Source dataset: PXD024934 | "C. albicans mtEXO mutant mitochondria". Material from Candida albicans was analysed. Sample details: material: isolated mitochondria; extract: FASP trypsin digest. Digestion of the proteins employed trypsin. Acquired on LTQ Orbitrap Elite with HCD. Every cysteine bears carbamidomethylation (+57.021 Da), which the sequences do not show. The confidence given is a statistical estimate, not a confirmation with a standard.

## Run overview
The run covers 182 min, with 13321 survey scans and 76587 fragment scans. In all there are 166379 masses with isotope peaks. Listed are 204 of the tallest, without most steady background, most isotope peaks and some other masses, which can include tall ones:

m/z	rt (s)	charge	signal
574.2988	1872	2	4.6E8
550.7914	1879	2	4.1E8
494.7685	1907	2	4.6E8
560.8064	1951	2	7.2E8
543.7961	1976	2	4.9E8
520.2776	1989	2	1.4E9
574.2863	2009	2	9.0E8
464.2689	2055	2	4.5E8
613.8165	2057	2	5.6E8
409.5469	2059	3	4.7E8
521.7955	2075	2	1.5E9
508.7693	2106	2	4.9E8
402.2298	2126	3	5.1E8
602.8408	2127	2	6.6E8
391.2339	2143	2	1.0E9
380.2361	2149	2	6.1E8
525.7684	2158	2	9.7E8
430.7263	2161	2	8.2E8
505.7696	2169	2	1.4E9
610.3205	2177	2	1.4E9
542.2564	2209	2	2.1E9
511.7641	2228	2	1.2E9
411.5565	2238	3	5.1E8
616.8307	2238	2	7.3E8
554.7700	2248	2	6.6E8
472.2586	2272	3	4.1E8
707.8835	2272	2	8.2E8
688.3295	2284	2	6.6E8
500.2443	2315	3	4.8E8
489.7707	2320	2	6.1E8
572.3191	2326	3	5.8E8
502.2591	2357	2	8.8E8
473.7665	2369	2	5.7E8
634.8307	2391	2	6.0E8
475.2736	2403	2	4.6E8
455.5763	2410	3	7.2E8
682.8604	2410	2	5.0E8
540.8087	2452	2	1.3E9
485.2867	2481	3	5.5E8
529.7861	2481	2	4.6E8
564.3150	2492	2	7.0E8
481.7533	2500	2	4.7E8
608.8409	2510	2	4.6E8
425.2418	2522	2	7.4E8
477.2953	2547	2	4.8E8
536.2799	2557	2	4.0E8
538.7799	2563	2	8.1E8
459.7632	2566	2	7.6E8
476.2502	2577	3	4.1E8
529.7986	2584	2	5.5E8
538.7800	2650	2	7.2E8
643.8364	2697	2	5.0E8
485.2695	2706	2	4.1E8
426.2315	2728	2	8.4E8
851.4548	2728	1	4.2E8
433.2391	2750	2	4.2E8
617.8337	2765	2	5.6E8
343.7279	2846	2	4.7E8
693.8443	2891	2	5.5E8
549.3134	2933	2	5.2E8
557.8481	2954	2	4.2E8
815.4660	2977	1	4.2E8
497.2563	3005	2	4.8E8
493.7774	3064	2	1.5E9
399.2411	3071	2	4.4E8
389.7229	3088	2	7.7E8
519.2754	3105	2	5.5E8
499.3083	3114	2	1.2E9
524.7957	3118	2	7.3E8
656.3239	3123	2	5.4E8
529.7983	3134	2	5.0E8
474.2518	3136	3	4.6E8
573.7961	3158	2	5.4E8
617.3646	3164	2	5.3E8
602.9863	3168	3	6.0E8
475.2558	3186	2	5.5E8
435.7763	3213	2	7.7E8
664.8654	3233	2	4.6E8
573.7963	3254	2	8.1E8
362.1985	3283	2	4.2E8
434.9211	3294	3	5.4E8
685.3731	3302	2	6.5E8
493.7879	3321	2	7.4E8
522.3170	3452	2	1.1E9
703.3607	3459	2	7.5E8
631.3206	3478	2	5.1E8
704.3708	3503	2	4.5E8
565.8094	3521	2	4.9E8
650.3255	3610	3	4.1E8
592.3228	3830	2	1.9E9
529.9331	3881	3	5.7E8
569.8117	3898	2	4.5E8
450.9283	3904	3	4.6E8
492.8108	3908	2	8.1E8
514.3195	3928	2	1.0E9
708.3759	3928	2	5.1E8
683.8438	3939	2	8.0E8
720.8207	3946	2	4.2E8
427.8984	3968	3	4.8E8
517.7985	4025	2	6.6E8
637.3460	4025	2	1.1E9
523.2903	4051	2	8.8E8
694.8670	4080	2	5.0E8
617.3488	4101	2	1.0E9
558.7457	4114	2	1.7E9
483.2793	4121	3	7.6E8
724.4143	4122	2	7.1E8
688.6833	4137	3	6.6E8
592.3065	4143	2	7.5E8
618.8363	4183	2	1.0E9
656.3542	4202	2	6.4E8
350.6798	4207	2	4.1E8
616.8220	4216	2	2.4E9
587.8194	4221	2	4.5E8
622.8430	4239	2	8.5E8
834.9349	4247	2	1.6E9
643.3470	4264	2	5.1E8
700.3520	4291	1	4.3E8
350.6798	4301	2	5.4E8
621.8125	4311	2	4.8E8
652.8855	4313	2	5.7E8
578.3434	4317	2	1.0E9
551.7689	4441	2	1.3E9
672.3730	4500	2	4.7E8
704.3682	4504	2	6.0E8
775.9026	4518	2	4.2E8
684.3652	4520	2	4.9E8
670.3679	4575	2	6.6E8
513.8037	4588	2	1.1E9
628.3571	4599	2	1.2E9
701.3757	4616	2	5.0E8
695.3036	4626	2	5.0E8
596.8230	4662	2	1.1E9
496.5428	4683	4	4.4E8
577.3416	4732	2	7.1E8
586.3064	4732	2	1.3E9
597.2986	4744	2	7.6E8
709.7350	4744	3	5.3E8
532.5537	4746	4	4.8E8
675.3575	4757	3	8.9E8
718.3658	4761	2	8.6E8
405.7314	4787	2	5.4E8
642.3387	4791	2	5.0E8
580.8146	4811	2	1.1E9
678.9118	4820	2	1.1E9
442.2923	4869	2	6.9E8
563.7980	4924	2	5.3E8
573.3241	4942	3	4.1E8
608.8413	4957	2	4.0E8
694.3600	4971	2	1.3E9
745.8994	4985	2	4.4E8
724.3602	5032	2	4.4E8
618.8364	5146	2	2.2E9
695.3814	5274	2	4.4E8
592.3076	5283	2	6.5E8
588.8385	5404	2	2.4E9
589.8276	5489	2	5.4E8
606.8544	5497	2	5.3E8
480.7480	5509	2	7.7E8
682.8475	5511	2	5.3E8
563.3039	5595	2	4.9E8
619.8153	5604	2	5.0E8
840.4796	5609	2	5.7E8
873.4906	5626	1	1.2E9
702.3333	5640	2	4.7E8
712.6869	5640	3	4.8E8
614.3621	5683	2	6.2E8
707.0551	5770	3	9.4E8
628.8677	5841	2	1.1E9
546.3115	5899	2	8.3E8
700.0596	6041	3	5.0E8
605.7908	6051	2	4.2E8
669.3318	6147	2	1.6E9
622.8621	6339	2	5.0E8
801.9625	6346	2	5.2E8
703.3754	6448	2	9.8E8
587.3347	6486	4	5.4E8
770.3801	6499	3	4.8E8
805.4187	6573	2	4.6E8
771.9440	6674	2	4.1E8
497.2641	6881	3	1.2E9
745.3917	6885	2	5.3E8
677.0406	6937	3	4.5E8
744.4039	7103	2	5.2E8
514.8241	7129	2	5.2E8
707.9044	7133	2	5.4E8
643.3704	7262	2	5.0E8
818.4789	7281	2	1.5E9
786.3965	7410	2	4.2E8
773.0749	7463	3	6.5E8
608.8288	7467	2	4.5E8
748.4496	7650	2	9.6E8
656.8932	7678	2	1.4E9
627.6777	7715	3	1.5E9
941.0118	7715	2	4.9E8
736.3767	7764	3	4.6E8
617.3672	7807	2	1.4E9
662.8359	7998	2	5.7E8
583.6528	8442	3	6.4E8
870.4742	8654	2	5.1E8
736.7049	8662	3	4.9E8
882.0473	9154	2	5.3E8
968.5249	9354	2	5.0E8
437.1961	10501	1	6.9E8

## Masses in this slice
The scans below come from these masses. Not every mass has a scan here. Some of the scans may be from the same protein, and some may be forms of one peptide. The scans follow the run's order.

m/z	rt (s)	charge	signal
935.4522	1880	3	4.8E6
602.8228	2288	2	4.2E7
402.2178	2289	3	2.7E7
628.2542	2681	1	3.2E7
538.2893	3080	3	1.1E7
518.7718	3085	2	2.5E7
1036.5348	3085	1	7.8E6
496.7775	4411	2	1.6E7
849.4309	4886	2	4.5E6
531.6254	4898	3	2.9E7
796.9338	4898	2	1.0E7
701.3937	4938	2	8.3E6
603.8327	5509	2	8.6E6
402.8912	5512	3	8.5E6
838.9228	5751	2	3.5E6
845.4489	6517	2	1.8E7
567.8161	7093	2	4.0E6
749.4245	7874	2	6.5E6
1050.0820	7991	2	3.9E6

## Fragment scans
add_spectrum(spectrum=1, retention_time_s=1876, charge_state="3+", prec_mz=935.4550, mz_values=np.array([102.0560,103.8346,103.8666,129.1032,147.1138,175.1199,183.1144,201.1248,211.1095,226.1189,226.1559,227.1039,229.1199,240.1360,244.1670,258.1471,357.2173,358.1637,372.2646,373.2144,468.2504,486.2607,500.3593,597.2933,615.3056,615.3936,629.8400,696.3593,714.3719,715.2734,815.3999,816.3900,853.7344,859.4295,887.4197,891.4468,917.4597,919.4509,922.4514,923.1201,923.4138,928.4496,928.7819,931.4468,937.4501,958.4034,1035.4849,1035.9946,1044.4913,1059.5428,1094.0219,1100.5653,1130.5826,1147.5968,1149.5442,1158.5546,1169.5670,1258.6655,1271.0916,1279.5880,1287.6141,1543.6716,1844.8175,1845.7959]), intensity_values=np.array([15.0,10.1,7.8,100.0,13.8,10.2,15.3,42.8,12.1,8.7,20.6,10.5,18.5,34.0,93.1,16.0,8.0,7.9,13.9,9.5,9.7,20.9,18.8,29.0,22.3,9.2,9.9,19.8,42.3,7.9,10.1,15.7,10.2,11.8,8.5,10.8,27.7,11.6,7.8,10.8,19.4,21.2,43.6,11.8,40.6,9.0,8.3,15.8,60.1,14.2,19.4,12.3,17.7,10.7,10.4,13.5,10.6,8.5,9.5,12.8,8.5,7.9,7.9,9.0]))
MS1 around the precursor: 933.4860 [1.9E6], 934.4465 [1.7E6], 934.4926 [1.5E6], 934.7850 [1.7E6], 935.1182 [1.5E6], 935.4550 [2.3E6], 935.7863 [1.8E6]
Putative peptide: unassigned

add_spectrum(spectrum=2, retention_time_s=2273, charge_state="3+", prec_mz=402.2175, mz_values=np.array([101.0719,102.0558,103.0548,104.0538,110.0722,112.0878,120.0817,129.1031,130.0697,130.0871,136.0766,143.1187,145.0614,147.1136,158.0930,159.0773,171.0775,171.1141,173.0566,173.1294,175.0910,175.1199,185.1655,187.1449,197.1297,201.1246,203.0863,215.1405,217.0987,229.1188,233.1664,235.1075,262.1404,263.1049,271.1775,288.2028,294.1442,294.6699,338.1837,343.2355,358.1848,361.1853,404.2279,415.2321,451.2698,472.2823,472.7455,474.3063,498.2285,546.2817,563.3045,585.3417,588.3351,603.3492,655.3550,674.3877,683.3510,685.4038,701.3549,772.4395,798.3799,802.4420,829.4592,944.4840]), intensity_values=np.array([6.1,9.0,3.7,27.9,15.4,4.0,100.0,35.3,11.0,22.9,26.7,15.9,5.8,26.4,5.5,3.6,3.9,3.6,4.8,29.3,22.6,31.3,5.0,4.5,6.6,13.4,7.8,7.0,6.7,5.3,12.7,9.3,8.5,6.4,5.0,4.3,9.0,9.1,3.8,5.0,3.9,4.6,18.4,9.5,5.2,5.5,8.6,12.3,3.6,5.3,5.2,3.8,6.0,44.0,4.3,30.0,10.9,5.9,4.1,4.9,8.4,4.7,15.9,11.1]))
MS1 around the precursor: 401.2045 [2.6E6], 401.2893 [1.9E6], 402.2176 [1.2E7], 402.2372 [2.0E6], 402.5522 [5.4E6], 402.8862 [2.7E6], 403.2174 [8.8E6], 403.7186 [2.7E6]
Putative peptide: IFDGSGRPIDK, probability 0.99
From: V-type proton ATPase subunit B (VMA2, Q59PT0)
Annotated peaks:
m/z 120.0817: immonium F
m/z 129.1031: y1-H2O
m/z 147.1136: y1
m/z 130.0871: y1-NH3
m/z 829.4592: y8
m/z 233.1664: a2
m/z 944.4840: y9
m/z 415.2321: y8^2
m/z 472.7455: y9^2
m/z 262.1404: y2
m/z 685.4038: y6
m/z 472.2823: y4
m/z 546.2817: y10^2
m/z 772.4395: y7
m/z 112.0878: immonium R-NH3
m/z 358.1848: b7-H2O^2

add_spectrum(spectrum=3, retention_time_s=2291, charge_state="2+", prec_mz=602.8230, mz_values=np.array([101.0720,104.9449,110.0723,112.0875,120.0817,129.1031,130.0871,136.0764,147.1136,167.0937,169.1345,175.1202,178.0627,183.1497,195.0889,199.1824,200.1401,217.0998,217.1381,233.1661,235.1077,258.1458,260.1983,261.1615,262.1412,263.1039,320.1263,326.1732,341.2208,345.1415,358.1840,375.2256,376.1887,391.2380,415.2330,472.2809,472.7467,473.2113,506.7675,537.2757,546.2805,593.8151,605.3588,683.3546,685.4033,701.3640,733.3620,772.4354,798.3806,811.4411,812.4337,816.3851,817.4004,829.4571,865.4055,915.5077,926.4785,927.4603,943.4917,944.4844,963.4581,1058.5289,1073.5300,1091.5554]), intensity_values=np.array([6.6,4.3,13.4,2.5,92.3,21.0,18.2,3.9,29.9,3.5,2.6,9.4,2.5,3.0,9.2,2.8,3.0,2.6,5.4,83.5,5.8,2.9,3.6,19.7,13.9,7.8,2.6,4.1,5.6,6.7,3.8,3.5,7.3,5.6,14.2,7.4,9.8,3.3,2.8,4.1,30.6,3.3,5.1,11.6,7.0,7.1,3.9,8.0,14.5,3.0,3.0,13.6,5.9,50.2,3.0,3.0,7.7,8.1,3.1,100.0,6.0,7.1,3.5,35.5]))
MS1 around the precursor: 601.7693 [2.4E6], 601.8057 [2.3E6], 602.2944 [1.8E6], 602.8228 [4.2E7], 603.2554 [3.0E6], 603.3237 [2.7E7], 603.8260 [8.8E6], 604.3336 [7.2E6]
Same neutral mass as scan 2, in a different charge state and at about the same time. Recurring here: scan 2's y4, y6, y7, y8, y8^2, y9, y9^2 and y10^2.
Putative peptide: IFDGSGRPIDK, probability 0.99
From: V-type proton ATPase subunit B (VMA2, Q59PT0)
Annotated peaks:
m/z 944.4844: y9
m/z 120.0817: immonium F
m/z 233.1661: a2
m/z 829.4571: y8
m/z 1091.5554: y10
m/z 546.2805: y10^2
m/z 147.1136: y1
m/z 129.1031: y1-H2O
m/z 261.1615: b2
m/z 130.0871: y1-NH3
m/z 415.2330: y8^2
m/z 262.1412: y2
m/z 472.7467: y9^2
m/z 927.4603: y9-NH3
m/z 772.4354: y7
m/z 263.1039: int(FD)
m/z 926.4785: b9-NH3
m/z 472.2809: y4
m/z 376.1887: b3
m/z 1058.5289: b10
m/z 685.4033: y6
m/z 235.1077: int(FD-CO)
m/z 326.1732: int(PID)
m/z 537.2757: y10-H2O^2
m/z 733.3620: b7
m/z 358.1840: b7-H2O^2
m/z 375.2256: y3
m/z 593.8151: parent-H2O^2
m/z 812.4337: y8-NH3
m/z 811.4411: y8-H2O
m/z 320.1263: int(FDG)
m/z 112.0875: immonium R-NH3

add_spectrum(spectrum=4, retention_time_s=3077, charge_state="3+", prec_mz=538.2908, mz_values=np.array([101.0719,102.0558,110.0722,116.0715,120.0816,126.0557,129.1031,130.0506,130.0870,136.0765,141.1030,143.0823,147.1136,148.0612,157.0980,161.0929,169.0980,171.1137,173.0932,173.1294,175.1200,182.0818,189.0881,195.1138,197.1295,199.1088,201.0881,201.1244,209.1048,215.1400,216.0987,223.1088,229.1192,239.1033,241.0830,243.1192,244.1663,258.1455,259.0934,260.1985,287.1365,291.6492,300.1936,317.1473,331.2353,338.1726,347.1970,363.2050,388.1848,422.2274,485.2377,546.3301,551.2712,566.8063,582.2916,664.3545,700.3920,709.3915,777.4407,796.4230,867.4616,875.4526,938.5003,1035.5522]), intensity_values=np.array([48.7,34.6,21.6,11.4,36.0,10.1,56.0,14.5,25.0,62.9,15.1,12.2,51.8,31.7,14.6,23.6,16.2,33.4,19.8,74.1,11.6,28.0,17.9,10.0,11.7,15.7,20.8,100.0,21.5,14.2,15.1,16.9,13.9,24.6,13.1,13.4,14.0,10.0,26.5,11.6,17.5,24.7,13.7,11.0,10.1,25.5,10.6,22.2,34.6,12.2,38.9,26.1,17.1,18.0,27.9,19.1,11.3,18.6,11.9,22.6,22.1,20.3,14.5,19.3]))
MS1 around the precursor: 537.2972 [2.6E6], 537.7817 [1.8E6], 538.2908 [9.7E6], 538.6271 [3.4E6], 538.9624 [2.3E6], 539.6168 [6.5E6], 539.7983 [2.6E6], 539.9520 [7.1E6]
Putative peptide: AHPLTSTQLIETSSK, probability 0.90
From: Alpha-1,6-mannosyltransferase (MNN11, A0A1D8PCR3)
Annotated peaks:
m/z 129.1031: y1-H2O
m/z 147.1136: y1
m/z 101.0719: immonium Q
m/z 102.0558: immonium E
m/z 130.0870: y1-NH3
m/z 161.0929: y3^2
m/z 110.0722: immonium H
m/z 209.1048: b2
m/z 664.3545: y6
m/z 551.2712: y5
m/z 422.2274: y4
m/z 777.4407: y7

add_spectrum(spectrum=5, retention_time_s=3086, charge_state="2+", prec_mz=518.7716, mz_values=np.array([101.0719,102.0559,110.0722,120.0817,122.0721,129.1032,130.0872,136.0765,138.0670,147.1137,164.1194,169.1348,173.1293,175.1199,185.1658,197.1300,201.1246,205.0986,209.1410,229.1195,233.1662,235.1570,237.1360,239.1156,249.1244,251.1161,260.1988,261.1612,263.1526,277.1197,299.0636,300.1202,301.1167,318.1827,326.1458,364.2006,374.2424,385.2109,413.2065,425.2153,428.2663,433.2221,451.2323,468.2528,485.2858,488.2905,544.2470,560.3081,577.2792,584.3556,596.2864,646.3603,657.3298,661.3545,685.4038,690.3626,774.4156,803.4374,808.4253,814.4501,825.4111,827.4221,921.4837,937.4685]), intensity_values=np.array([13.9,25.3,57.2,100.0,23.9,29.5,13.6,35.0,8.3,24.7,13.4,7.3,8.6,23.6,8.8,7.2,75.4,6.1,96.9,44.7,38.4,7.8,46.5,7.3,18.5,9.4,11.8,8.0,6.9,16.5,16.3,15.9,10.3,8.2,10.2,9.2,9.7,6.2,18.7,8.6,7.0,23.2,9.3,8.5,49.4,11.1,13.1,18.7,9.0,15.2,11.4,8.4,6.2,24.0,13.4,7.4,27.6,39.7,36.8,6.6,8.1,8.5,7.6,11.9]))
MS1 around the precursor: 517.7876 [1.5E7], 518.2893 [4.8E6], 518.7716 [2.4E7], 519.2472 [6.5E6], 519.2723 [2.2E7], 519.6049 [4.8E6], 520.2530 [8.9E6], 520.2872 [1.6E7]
Putative peptide: VEFTGENLK, probability 0.99
From: V-type proton ATPase subunit B (VMA2, Q59PT0)
Annotated peaks:
m/z 120.0817: immonium F
m/z 201.1246: a2
m/z 229.1195: b2
m/z 808.4253: y7
m/z 129.1032: y1-H2O
m/z 102.0559: immonium E
m/z 147.1137: y1
m/z 661.3545: y6
m/z 560.3081: y5
m/z 130.0872: y1-NH3
m/z 937.4685: y8
m/z 260.1988: y2
m/z 301.1167: int(GEN)
m/z 374.2424: y3

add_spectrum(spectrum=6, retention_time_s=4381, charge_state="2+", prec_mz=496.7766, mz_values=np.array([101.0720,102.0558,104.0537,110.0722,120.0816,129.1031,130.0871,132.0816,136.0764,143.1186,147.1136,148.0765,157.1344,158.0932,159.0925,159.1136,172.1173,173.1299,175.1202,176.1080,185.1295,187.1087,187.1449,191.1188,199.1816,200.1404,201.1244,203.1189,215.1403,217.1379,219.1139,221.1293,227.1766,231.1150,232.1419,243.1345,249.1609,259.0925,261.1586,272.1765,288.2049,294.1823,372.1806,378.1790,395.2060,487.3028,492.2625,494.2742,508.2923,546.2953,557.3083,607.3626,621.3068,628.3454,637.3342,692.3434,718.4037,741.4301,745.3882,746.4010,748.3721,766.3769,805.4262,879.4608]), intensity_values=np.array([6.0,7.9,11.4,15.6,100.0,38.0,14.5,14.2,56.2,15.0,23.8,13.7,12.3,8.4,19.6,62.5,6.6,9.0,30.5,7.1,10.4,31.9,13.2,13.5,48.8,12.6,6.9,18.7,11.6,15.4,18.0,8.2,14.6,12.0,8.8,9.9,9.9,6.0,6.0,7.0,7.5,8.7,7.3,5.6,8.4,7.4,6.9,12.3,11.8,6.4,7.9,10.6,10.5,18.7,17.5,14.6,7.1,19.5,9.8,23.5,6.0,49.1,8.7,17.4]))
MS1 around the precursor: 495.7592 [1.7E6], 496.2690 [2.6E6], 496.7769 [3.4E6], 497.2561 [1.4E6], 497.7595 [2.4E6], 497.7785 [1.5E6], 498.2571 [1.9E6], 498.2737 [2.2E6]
Putative peptide: ILEELYGR, probability 0.99
From: V-type proton ATPase subunit B (VMA2, Q59PT0)
Annotated peaks:
m/z 136.0764: immonium Y
m/z 766.3769: y6
m/z 199.1816: a2
m/z 175.1202: y1
m/z 637.3342: y5
m/z 879.4608: y7
m/z 227.1766: b2
m/z 508.2923: y4
m/z 232.1419: y2
m/z 395.2060: y3
m/z 158.0932: y1-NH3
m/z 102.0558: immonium E
m/z 372.1806: int(LEE)
m/z 748.3721: y6-H2O
m/z 378.1790: y3-NH3

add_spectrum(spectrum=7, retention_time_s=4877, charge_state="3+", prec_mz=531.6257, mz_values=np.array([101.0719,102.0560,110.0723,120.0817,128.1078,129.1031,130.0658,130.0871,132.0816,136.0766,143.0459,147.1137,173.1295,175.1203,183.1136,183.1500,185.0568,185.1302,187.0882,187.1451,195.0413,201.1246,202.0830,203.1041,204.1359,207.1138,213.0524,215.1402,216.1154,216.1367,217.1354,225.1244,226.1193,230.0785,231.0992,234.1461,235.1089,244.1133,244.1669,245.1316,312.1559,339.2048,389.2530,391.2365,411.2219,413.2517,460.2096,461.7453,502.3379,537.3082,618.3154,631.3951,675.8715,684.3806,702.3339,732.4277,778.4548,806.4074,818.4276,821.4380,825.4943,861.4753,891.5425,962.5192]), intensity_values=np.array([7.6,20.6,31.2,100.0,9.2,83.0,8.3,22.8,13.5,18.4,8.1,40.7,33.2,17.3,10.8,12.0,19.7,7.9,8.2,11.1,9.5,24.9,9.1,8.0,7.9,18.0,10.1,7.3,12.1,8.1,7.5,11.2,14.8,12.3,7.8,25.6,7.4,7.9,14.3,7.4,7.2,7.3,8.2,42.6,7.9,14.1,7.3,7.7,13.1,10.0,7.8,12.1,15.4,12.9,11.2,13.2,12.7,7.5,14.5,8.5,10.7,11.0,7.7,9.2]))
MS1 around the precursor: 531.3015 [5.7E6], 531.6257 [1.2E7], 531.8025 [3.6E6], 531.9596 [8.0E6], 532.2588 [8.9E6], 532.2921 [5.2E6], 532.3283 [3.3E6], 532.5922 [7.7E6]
Putative peptide: (ac)-SLSDKELFELNKK, probability 0.99
From: V-type proton ATPase subunit B (VMA2, Q59PT0)
Annotated peaks:
m/z 120.0817: immonium F
m/z 129.1031: y1-H2O
m/z 147.1137: y1
m/z 130.0871: y1-NH3
m/z 102.0560: a1
m/z 675.8715: y11^2
m/z 502.3379: y4
m/z 778.4548: y6
m/z 702.3339: b6
m/z 225.1244: b2-H2O
m/z 389.2530: y3
m/z 891.5425: y7
m/z 460.2096: int(SDKE)
m/z 215.1402: a2
m/z 312.1559: b3-H2O

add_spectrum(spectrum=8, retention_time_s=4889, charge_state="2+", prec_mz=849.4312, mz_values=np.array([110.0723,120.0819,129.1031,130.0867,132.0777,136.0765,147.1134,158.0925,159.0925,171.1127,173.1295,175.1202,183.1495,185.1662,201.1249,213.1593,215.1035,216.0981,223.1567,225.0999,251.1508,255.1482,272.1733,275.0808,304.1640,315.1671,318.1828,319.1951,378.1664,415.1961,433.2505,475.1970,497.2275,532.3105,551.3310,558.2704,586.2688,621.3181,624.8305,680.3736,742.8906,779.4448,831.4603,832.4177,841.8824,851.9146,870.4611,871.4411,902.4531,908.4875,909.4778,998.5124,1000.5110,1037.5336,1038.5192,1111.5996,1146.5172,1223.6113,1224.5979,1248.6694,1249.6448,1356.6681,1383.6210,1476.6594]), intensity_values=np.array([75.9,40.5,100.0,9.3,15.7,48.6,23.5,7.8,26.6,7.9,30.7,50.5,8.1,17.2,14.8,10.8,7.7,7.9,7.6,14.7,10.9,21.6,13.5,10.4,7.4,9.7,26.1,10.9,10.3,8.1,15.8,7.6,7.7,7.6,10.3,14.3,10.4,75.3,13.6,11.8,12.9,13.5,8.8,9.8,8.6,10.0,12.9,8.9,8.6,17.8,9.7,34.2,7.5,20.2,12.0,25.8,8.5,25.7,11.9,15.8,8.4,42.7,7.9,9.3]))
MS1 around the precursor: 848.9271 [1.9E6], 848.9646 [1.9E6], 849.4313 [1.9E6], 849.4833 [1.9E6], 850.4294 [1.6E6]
Putative peptide: VDYAHLQNYGVYVR picked at isotope +1, probability 0.99
From: Alpha-1,6-mannosyltransferase (MNN11, A0A1D8PCR3)
Annotated peaks:
m/z 110.0723: immonium H
m/z 175.1202: y1
m/z 136.0765: immonium Y
m/z 998.5124: y8
m/z 1111.5996: y9
m/z 1248.6694: y10
m/z 558.2704: a5
m/z 624.8305: y10^2
m/z 870.4611: y7
m/z 586.2688: b5
m/z 378.1664: b3
m/z 158.0925: y1-NH3
m/z 215.1035: b2

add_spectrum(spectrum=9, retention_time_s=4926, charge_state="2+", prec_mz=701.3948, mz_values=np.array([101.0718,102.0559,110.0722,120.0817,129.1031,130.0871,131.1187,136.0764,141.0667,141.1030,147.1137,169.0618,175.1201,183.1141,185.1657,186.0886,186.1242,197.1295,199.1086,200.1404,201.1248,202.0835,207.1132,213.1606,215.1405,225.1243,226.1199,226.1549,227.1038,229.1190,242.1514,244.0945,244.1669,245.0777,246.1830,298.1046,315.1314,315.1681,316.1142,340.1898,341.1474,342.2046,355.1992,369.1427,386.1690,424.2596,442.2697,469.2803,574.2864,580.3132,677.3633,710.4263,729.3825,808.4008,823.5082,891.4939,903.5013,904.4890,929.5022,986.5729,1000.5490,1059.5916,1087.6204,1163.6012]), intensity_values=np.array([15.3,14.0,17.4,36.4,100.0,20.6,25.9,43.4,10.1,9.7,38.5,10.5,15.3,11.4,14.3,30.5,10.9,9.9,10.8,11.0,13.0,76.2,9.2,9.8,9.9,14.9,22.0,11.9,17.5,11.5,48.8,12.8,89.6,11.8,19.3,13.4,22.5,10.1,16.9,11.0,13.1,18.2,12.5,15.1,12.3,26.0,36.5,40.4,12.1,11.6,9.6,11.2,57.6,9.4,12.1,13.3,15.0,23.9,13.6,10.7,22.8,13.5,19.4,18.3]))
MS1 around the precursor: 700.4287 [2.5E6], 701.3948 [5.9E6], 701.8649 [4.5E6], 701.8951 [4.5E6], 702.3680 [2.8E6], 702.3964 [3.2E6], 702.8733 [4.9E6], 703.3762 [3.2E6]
Putative peptide: SNITYLLQPQPK, probability 0.99
From: ER membrane protein complex subunit 3 (CAALFM_C702470CA, A0A1D8PR41)
Annotated peaks:
m/z 129.1031: y1-H2O
m/z 244.1669: y2
m/z 202.0835: b2
m/z 136.0764: immonium Y
m/z 469.2803: y4
m/z 147.1137: y1
m/z 130.0871: y1-NH3
m/z 1087.6204: y9
m/z 101.0718: immonium Q
m/z 355.1992: y3-NH3
m/z 823.5082: y7
m/z 226.1549: y2-H2O
m/z 580.3132: y5-NH3
m/z 710.4263: y6
m/z 986.5729: y8
m/z 315.1681: b3

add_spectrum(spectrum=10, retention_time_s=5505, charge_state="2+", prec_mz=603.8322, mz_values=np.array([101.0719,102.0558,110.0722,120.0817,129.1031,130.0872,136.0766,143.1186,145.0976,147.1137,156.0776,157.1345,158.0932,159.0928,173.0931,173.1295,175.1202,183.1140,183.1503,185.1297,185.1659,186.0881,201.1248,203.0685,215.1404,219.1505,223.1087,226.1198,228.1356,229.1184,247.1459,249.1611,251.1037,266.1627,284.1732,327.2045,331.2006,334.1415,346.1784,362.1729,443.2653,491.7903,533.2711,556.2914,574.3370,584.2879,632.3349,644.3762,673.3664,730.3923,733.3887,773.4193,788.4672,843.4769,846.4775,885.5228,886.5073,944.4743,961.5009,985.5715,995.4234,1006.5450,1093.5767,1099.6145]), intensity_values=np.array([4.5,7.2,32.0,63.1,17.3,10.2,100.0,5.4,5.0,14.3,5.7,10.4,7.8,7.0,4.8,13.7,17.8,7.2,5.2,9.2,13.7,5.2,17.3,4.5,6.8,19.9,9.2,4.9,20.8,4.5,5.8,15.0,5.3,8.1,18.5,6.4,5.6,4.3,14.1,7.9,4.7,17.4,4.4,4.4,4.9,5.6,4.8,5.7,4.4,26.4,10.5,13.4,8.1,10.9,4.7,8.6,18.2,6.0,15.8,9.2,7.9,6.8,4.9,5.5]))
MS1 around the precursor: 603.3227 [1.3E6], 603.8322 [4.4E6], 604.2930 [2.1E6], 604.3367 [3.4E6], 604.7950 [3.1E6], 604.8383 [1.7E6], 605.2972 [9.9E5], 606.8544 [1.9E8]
Putative peptide: LSYIGEFLHK, probability 0.99
From: dolichol kinase (CAALFM_C302690CA, A0A1D8PJH3)
Annotated peaks:
m/z 136.0766: immonium Y
m/z 120.0817: immonium F
m/z 110.0722: immonium H
m/z 730.3923: y6
m/z 284.1732: y2
m/z 129.1031: y1-H2O
m/z 201.1248: b2
m/z 147.1137: y1
m/z 346.1784: b3-H2O
m/z 173.1295: a2
m/z 843.4769: y7
m/z 130.0872: y1-NH3
m/z 223.1087: int(SY-CO)
m/z 266.1627: y2-H2O
m/z 183.1140: b2-H2O
m/z 102.0558: immonium E
m/z 1006.5450: y8
m/z 251.1037: int(SY)
m/z 1093.5767: y9
m/z 673.3664: y5
m/z 334.1415: int(GEF)

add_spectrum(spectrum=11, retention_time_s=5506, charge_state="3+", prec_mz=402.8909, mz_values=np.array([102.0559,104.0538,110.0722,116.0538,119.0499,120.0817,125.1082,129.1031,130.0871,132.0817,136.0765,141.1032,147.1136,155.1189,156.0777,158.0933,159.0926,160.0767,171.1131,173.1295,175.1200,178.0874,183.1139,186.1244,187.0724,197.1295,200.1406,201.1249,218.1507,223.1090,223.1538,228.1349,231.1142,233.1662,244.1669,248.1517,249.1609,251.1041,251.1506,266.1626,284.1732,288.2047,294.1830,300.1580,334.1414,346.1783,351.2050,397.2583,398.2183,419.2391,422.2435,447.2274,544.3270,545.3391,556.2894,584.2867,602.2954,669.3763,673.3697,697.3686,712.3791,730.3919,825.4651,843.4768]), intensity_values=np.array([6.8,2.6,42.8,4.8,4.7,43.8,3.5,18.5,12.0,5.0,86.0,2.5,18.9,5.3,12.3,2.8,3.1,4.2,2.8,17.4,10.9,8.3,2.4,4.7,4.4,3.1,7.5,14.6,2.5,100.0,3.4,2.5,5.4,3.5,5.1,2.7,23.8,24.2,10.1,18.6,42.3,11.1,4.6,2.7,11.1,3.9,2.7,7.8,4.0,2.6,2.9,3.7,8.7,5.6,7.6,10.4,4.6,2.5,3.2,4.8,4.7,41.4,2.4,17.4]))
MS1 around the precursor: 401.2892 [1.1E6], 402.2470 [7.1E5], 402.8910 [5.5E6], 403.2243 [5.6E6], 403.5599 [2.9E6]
The same neutral mass as scan 10, in a different charge state and at about the same time. Recurring here: scan 10's b2, y1, y2, y5, y6 and y7.
Putative peptide: LSYIGEFLHK, probability 0.99
From: dolichol kinase (CAALFM_C302690CA, A0A1D8PJH3)
Annotated peaks:
m/z 223.1090: int(SY-CO)
m/z 136.0765: immonium Y
m/z 120.0817: immonium F
m/z 110.0722: immonium H
m/z 284.1732: y2
m/z 730.3919: y6
m/z 251.1041: int(SY)
m/z 147.1136: y1
m/z 266.1626: y2-H2O
m/z 129.1031: y1-H2O
m/z 843.4768: y7
m/z 173.1295: a2
m/z 201.1249: b2
m/z 130.0871: y1-NH3
m/z 334.1414: int(GEF)
m/z 251.1506: int(LH)
m/z 544.3270: y4
m/z 397.2583: y3
m/z 102.0559: immonium E
m/z 712.3791: y6-H2O
m/z 187.0724: int(GE)
m/z 398.2183: int(FLH)
m/z 346.1783: b3-H2O
m/z 447.2274: int(IGEF)
m/z 673.3697: y5
m/z 422.2435: y7^2
m/z 171.1131: int(IG)
m/z 300.1580: int(IGE)
m/z 183.1139: b2-H2O
m/z 825.4651: y7-H2O

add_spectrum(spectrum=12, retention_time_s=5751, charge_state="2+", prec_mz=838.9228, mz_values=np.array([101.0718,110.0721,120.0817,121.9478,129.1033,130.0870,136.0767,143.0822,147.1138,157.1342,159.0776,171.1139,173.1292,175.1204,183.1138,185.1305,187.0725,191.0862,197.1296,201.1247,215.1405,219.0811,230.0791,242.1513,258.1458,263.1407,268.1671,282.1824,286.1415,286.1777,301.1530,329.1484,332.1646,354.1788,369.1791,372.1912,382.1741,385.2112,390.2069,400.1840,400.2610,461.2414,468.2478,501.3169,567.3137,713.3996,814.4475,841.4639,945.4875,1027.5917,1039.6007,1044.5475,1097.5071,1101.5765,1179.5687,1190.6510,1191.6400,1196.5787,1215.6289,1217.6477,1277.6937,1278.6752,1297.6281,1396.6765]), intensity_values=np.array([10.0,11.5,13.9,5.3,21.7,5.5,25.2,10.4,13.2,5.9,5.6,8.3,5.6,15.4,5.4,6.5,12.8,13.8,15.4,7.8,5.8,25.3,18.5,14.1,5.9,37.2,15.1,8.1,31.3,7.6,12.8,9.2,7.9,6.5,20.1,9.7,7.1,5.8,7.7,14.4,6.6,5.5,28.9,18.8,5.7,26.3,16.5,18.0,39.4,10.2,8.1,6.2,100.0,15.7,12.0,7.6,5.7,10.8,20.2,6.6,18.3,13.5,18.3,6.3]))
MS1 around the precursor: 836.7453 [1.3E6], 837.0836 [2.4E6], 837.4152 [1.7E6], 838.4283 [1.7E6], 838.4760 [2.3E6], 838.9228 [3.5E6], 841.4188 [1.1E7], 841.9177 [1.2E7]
Putative peptide: SMLQNGVMTPDLNVR picked at isotope +2, probability 0.95
From: ER membrane protein complex subunit 3 (CAALFM_C702470CA, A0A1D8PR41)
Annotated peaks:
m/z 945.4875: y8
m/z 713.3996: y6
m/z 219.0811: b2
m/z 1215.6289: y11
m/z 501.3169: y4
m/z 814.4475: y7
m/z 1101.5765: y10
m/z 175.1204: y1
m/z 191.0862: a2
m/z 101.0718: immonium Q
m/z 332.1646: b3
m/z 1044.5475: y9

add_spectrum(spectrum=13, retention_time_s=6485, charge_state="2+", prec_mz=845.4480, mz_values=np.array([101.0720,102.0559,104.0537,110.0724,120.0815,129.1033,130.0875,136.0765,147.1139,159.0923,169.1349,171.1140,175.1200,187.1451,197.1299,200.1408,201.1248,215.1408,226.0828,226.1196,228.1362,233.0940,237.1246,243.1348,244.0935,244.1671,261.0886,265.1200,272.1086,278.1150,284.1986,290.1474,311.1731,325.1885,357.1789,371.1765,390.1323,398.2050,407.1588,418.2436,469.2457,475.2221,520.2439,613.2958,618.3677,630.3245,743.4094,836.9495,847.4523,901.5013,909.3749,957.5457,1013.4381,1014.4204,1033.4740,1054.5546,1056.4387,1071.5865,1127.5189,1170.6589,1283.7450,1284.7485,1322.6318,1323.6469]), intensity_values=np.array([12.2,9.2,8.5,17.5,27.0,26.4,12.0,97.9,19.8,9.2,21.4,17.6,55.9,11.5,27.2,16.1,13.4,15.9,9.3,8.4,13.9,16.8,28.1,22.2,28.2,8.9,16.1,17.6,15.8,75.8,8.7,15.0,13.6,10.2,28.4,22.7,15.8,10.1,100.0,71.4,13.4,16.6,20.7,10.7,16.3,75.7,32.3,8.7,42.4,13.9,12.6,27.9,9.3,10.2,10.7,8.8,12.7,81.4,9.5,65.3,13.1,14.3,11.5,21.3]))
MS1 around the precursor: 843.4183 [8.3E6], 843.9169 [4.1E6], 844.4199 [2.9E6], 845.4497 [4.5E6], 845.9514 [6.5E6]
Putative peptide: YNEIVNLTLPDGSVR, probability 0.99
From: V-type proton ATPase subunit B (VMA2, Q59PT0)
Annotated peaks:
m/z 407.1588: b3
m/z 136.0765: immonium Y
m/z 1071.5865: y10
m/z 278.1150: b2
m/z 630.3245: y6
m/z 418.2436: y4
m/z 1170.6589: y11
m/z 175.1200: y1
m/z 743.4094: y7
m/z 357.1789: int(NEI)
m/z 244.0935: int(NE)
m/z 957.5457: y9
m/z 197.1299: int(LT-H2O)
m/z 243.1348: int(EI)
m/z 520.2439: b4
m/z 261.0886: b2-NH3
m/z 200.1408: int(NL-CO)
m/z 215.1408: int(LT)
m/z 390.1323: b3-NH3
m/z 1284.7485: y12+i
m/z 228.1362: int(NL)
m/z 1283.7450: y12
m/z 187.1451: int(LT-CO)
m/z 613.2958: y6-NH3
m/z 226.0828: int(NE-H2O)
m/z 102.0559: immonium E
m/z 1054.5546: y10-NH3

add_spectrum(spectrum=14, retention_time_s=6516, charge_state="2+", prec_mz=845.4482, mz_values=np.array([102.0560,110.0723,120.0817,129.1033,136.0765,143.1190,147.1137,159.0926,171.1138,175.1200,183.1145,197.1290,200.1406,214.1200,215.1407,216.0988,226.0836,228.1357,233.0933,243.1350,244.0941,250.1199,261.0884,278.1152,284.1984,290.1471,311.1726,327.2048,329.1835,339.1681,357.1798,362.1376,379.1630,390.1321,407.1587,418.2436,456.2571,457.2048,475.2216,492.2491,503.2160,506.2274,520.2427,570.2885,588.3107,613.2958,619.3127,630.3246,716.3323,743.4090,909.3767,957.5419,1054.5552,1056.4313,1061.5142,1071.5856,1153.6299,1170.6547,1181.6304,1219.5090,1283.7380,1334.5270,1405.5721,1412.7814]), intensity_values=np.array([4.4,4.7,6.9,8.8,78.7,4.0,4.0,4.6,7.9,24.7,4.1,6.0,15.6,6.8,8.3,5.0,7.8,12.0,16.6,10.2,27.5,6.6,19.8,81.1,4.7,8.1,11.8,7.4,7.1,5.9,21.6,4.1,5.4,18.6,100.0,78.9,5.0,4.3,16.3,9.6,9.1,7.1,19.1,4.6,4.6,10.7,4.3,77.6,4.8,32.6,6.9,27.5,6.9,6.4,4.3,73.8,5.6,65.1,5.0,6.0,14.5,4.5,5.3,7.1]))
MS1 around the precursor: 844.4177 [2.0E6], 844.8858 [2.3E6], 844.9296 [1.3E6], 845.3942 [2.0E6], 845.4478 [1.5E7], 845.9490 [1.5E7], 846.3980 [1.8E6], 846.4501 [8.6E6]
Same precursor as scan 13. The peaks in common include that scan's y1, y4, y6, y7, y9, y10, y11 and y12.
Putative peptide: YNEIVNLTLPDGSVR, probability 0.99
From: V-type proton ATPase subunit B (VMA2, Q59PT0)
Annotated peaks:
m/z 407.1587: b3
m/z 278.1152: b2
m/z 418.2436: y4
m/z 136.0765: immonium Y
m/z 630.3246: y6
m/z 1071.5856: y10
m/z 1170.6547: y11
m/z 743.4090: y7
m/z 244.0941: int(NE)
m/z 957.5419: y9
m/z 175.1200: y1
m/z 357.1798: int(NEI)
m/z 261.0884: b2-NH3
m/z 520.2427: b4
m/z 390.1321: b3-NH3
m/z 200.1406: int(NL-CO)
m/z 1283.7380: y12
m/z 228.1357: int(NL)
m/z 311.1726: int(NLT-H2O)
m/z 613.2958: y6-NH3
m/z 243.1350: int(EI)
m/z 492.2491: a4
m/z 503.2160: b4-NH3
m/z 215.1407: int(LT)
m/z 226.0836: int(NE-H2O)
m/z 327.2048: int(IVN)
m/z 329.1835: int(NLT)
m/z 1412.7814: y13
m/z 1054.5552: y10-NH3
m/z 214.1200: int(VN)
m/z 250.1199: a2
m/z 197.1290: int(LT-H2O)
m/z 339.1681: int(NEI-H2O)
m/z 1153.6299: y11-NH3
m/z 379.1630: a3
m/z 216.0988: int(NE-CO)
m/z 716.3323: b6-NH3
m/z 102.0560: immonium E
m/z 619.3127: b5
Likely also present: VAIADYFSCGSLDDR/2 at m/z 844.89, with b2 171.1138, b3 284.1984, y2 290.1471, y8 909.3767, y10 1219.5090, y12 1405.5721

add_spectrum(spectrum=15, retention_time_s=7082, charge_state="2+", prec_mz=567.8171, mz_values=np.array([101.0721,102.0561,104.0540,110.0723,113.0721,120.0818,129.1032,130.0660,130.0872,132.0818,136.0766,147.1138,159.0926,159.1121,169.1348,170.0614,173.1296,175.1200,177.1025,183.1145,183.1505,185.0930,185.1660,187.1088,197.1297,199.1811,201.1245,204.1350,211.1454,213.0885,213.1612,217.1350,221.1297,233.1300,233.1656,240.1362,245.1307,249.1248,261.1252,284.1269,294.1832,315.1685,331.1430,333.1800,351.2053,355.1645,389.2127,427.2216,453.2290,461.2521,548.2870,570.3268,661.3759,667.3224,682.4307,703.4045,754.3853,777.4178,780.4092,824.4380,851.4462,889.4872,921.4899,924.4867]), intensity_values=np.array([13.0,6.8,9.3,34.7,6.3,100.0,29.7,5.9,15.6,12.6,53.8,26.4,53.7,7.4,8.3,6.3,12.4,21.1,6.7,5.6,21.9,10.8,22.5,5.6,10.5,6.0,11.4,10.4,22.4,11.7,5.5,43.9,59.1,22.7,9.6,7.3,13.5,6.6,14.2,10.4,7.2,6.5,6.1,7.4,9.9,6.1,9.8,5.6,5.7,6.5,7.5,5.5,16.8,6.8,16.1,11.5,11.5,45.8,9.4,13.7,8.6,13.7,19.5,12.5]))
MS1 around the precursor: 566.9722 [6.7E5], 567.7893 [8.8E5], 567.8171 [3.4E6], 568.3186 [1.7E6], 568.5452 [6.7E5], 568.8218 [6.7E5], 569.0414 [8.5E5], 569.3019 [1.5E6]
Putative peptide: LPFPLTDGFK, probability 0.99
From: ER membrane protein complex subunit 3 (CAALFM_C702470CA, A0A1D8PR41)
Annotated peaks:
m/z 120.0818: immonium F
m/z 777.4178: y7
m/z 129.1032: y1-H2O
m/z 147.1138: y1
m/z 211.1454: b2
m/z 183.1505: a2
m/z 130.0872: y1-NH3
m/z 924.4867: y8
m/z 351.2053: y3
m/z 389.2127: y7^2
m/z 294.1832: y2
m/z 427.2216: int(PLTD)
Likely also present: VIPYLELMR/2 at m/z 567.33, with y1 175.1200, b2 213.1612, y4 548.2870, y5 661.3759, y6 824.4380, y7 921.4899

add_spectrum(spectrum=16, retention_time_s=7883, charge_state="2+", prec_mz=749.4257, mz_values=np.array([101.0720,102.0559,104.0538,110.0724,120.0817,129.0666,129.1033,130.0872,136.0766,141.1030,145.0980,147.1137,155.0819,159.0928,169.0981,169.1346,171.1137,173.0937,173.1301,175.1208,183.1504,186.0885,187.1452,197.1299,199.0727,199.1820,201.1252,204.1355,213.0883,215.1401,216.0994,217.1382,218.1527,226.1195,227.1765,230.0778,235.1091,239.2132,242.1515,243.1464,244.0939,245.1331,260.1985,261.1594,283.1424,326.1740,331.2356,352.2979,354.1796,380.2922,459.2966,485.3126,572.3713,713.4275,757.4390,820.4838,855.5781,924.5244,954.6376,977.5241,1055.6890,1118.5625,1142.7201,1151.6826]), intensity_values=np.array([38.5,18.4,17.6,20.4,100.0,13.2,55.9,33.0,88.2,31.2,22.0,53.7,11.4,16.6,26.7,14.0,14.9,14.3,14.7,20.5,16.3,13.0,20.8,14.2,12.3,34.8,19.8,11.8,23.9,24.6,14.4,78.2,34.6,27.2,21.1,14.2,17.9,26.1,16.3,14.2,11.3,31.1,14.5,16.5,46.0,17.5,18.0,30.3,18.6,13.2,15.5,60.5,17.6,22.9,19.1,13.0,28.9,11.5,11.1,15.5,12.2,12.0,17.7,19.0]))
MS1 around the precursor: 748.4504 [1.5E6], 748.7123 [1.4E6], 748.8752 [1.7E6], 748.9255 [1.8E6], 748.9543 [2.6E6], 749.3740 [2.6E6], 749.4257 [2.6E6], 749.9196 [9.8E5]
Putative peptide: MITPDLLLDPQLK picked at isotope +1, probability 0.99
From: ER membrane protein complex subunit 3 (CAALFM_C702470CA, A0A1D8PR41)
Annotated peaks:
m/z 217.1382: a2
m/z 485.3126: y4
m/z 129.1033: y1-H2O
m/z 147.1137: y1
m/z 101.0720: immonium Q
m/z 130.0872: y1-NH3
m/z 245.1331: b2
m/z 713.4275: y6
m/z 1151.6826: y10
m/z 104.0538: immonium M
m/z 326.1740: int(PDL)
m/z 260.1985: y2

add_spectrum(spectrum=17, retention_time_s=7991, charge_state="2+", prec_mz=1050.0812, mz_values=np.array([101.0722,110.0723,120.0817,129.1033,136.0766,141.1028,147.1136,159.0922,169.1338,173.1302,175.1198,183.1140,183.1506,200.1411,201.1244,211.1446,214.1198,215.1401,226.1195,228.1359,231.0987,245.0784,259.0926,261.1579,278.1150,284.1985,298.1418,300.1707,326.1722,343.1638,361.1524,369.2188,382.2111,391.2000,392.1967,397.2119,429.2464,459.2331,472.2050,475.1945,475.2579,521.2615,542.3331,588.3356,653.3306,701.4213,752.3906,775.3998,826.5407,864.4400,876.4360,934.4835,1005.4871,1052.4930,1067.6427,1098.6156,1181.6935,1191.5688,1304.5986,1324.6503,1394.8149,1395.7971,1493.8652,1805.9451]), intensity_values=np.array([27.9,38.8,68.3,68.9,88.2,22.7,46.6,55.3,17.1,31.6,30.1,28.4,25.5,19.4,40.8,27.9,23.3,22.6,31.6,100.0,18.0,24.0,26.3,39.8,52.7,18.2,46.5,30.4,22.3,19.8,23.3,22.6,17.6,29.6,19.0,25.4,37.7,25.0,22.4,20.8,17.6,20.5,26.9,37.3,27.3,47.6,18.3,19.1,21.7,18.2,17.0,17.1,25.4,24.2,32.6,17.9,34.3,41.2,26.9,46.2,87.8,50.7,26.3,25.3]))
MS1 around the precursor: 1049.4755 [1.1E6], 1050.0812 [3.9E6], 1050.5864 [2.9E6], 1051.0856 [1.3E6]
Putative peptide: INYNTVGGVNGPLVILDNVK, probability 0.99
From: V-type proton ATPase subunit B (VMA2, Q59PT0)
Annotated peaks:
m/z 228.1359: b2
m/z 136.0766: immonium Y
m/z 1394.8149: y14
m/z 129.1033: y1-H2O
m/z 701.4213: y6
m/z 147.1136: y1
m/z 588.3356: y5
m/z 1181.6935: y11
m/z 1067.6427: y10
m/z 391.2000: b3
m/z 1493.8652: y15
m/z 214.1198: int(VGG)
m/z 343.1638: int(LDN)
m/z 200.1411: a2
m/z 475.2579: y4
m/z 382.2111: int(NGPL)

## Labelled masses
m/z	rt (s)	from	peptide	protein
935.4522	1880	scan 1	unlabelled	-
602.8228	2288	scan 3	IFDGSGRPIDK	VMA2
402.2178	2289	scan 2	IFDGSGRPIDK	VMA2
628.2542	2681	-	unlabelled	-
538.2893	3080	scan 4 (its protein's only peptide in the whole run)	AHPLTSTQLIETSSK	MNN11 (rests on one peptide)
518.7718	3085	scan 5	VEFTGENLK	VMA2
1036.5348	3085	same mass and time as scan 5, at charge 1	VEFTGENLK	VMA2
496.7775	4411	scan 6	ILEELYGR	VMA2
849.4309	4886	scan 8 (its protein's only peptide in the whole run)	VDYAHLQNYGVYVR picked at isotope +1	MNN11 (rests on one peptide)
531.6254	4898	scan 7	(ac)-SLSDKELFELNKK	VMA2
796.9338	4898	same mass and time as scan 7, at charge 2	(ac)-SLSDKELFELNKK	VMA2
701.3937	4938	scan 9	SNITYLLQPQPK	ER membrane protein complex subunit 3 (A0A1D8PR41)
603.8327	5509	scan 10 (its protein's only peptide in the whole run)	LSYIGEFLHK	dolichol kinase (A0A1D8PJH3) (rests on one peptide)
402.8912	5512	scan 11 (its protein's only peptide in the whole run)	LSYIGEFLHK	dolichol kinase (A0A1D8PJH3) (rests on one peptide)
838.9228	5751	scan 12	SMLQNGVMTPDLNVR picked at isotope +2	ER membrane protein complex subunit 3 (A0A1D8PR41)
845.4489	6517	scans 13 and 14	YNEIVNLTLPDGSVR	VMA2
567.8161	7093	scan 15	LPFPLTDGFK	ER membrane protein complex subunit 3 (A0A1D8PR41)
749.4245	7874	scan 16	MITPDLLLDPQLK picked at isotope +1	ER membrane protein complex subunit 3 (A0A1D8PR41)
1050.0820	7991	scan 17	INYNTVGGVNGPLVILDNVK	VMA2

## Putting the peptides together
- Scans 2, 3, 5, 6, 7, 13, 14 and 17: 6 peptides of V-type proton ATPase subunit B (VMA2, Q59PT0). These scans cover residues 2-14, 26-45, 49-63, 93-101, 112-122 and 480-487 of its 512 residues.
- Scans 4 and 8: 2 peptides of Alpha-1,6-mannosyltransferase (MNN11, A0A1D8PCR3). These scans cover residues 78-92 and 211-224 of its 444 residues.
- Scans 9, 12, 15 and 16: 4 peptides of ER membrane protein complex subunit 3 (CAALFM_C702470CA, A0A1D8PR41). These scans cover residues 1-13, 32-43 and 149-173 of its 261 residues.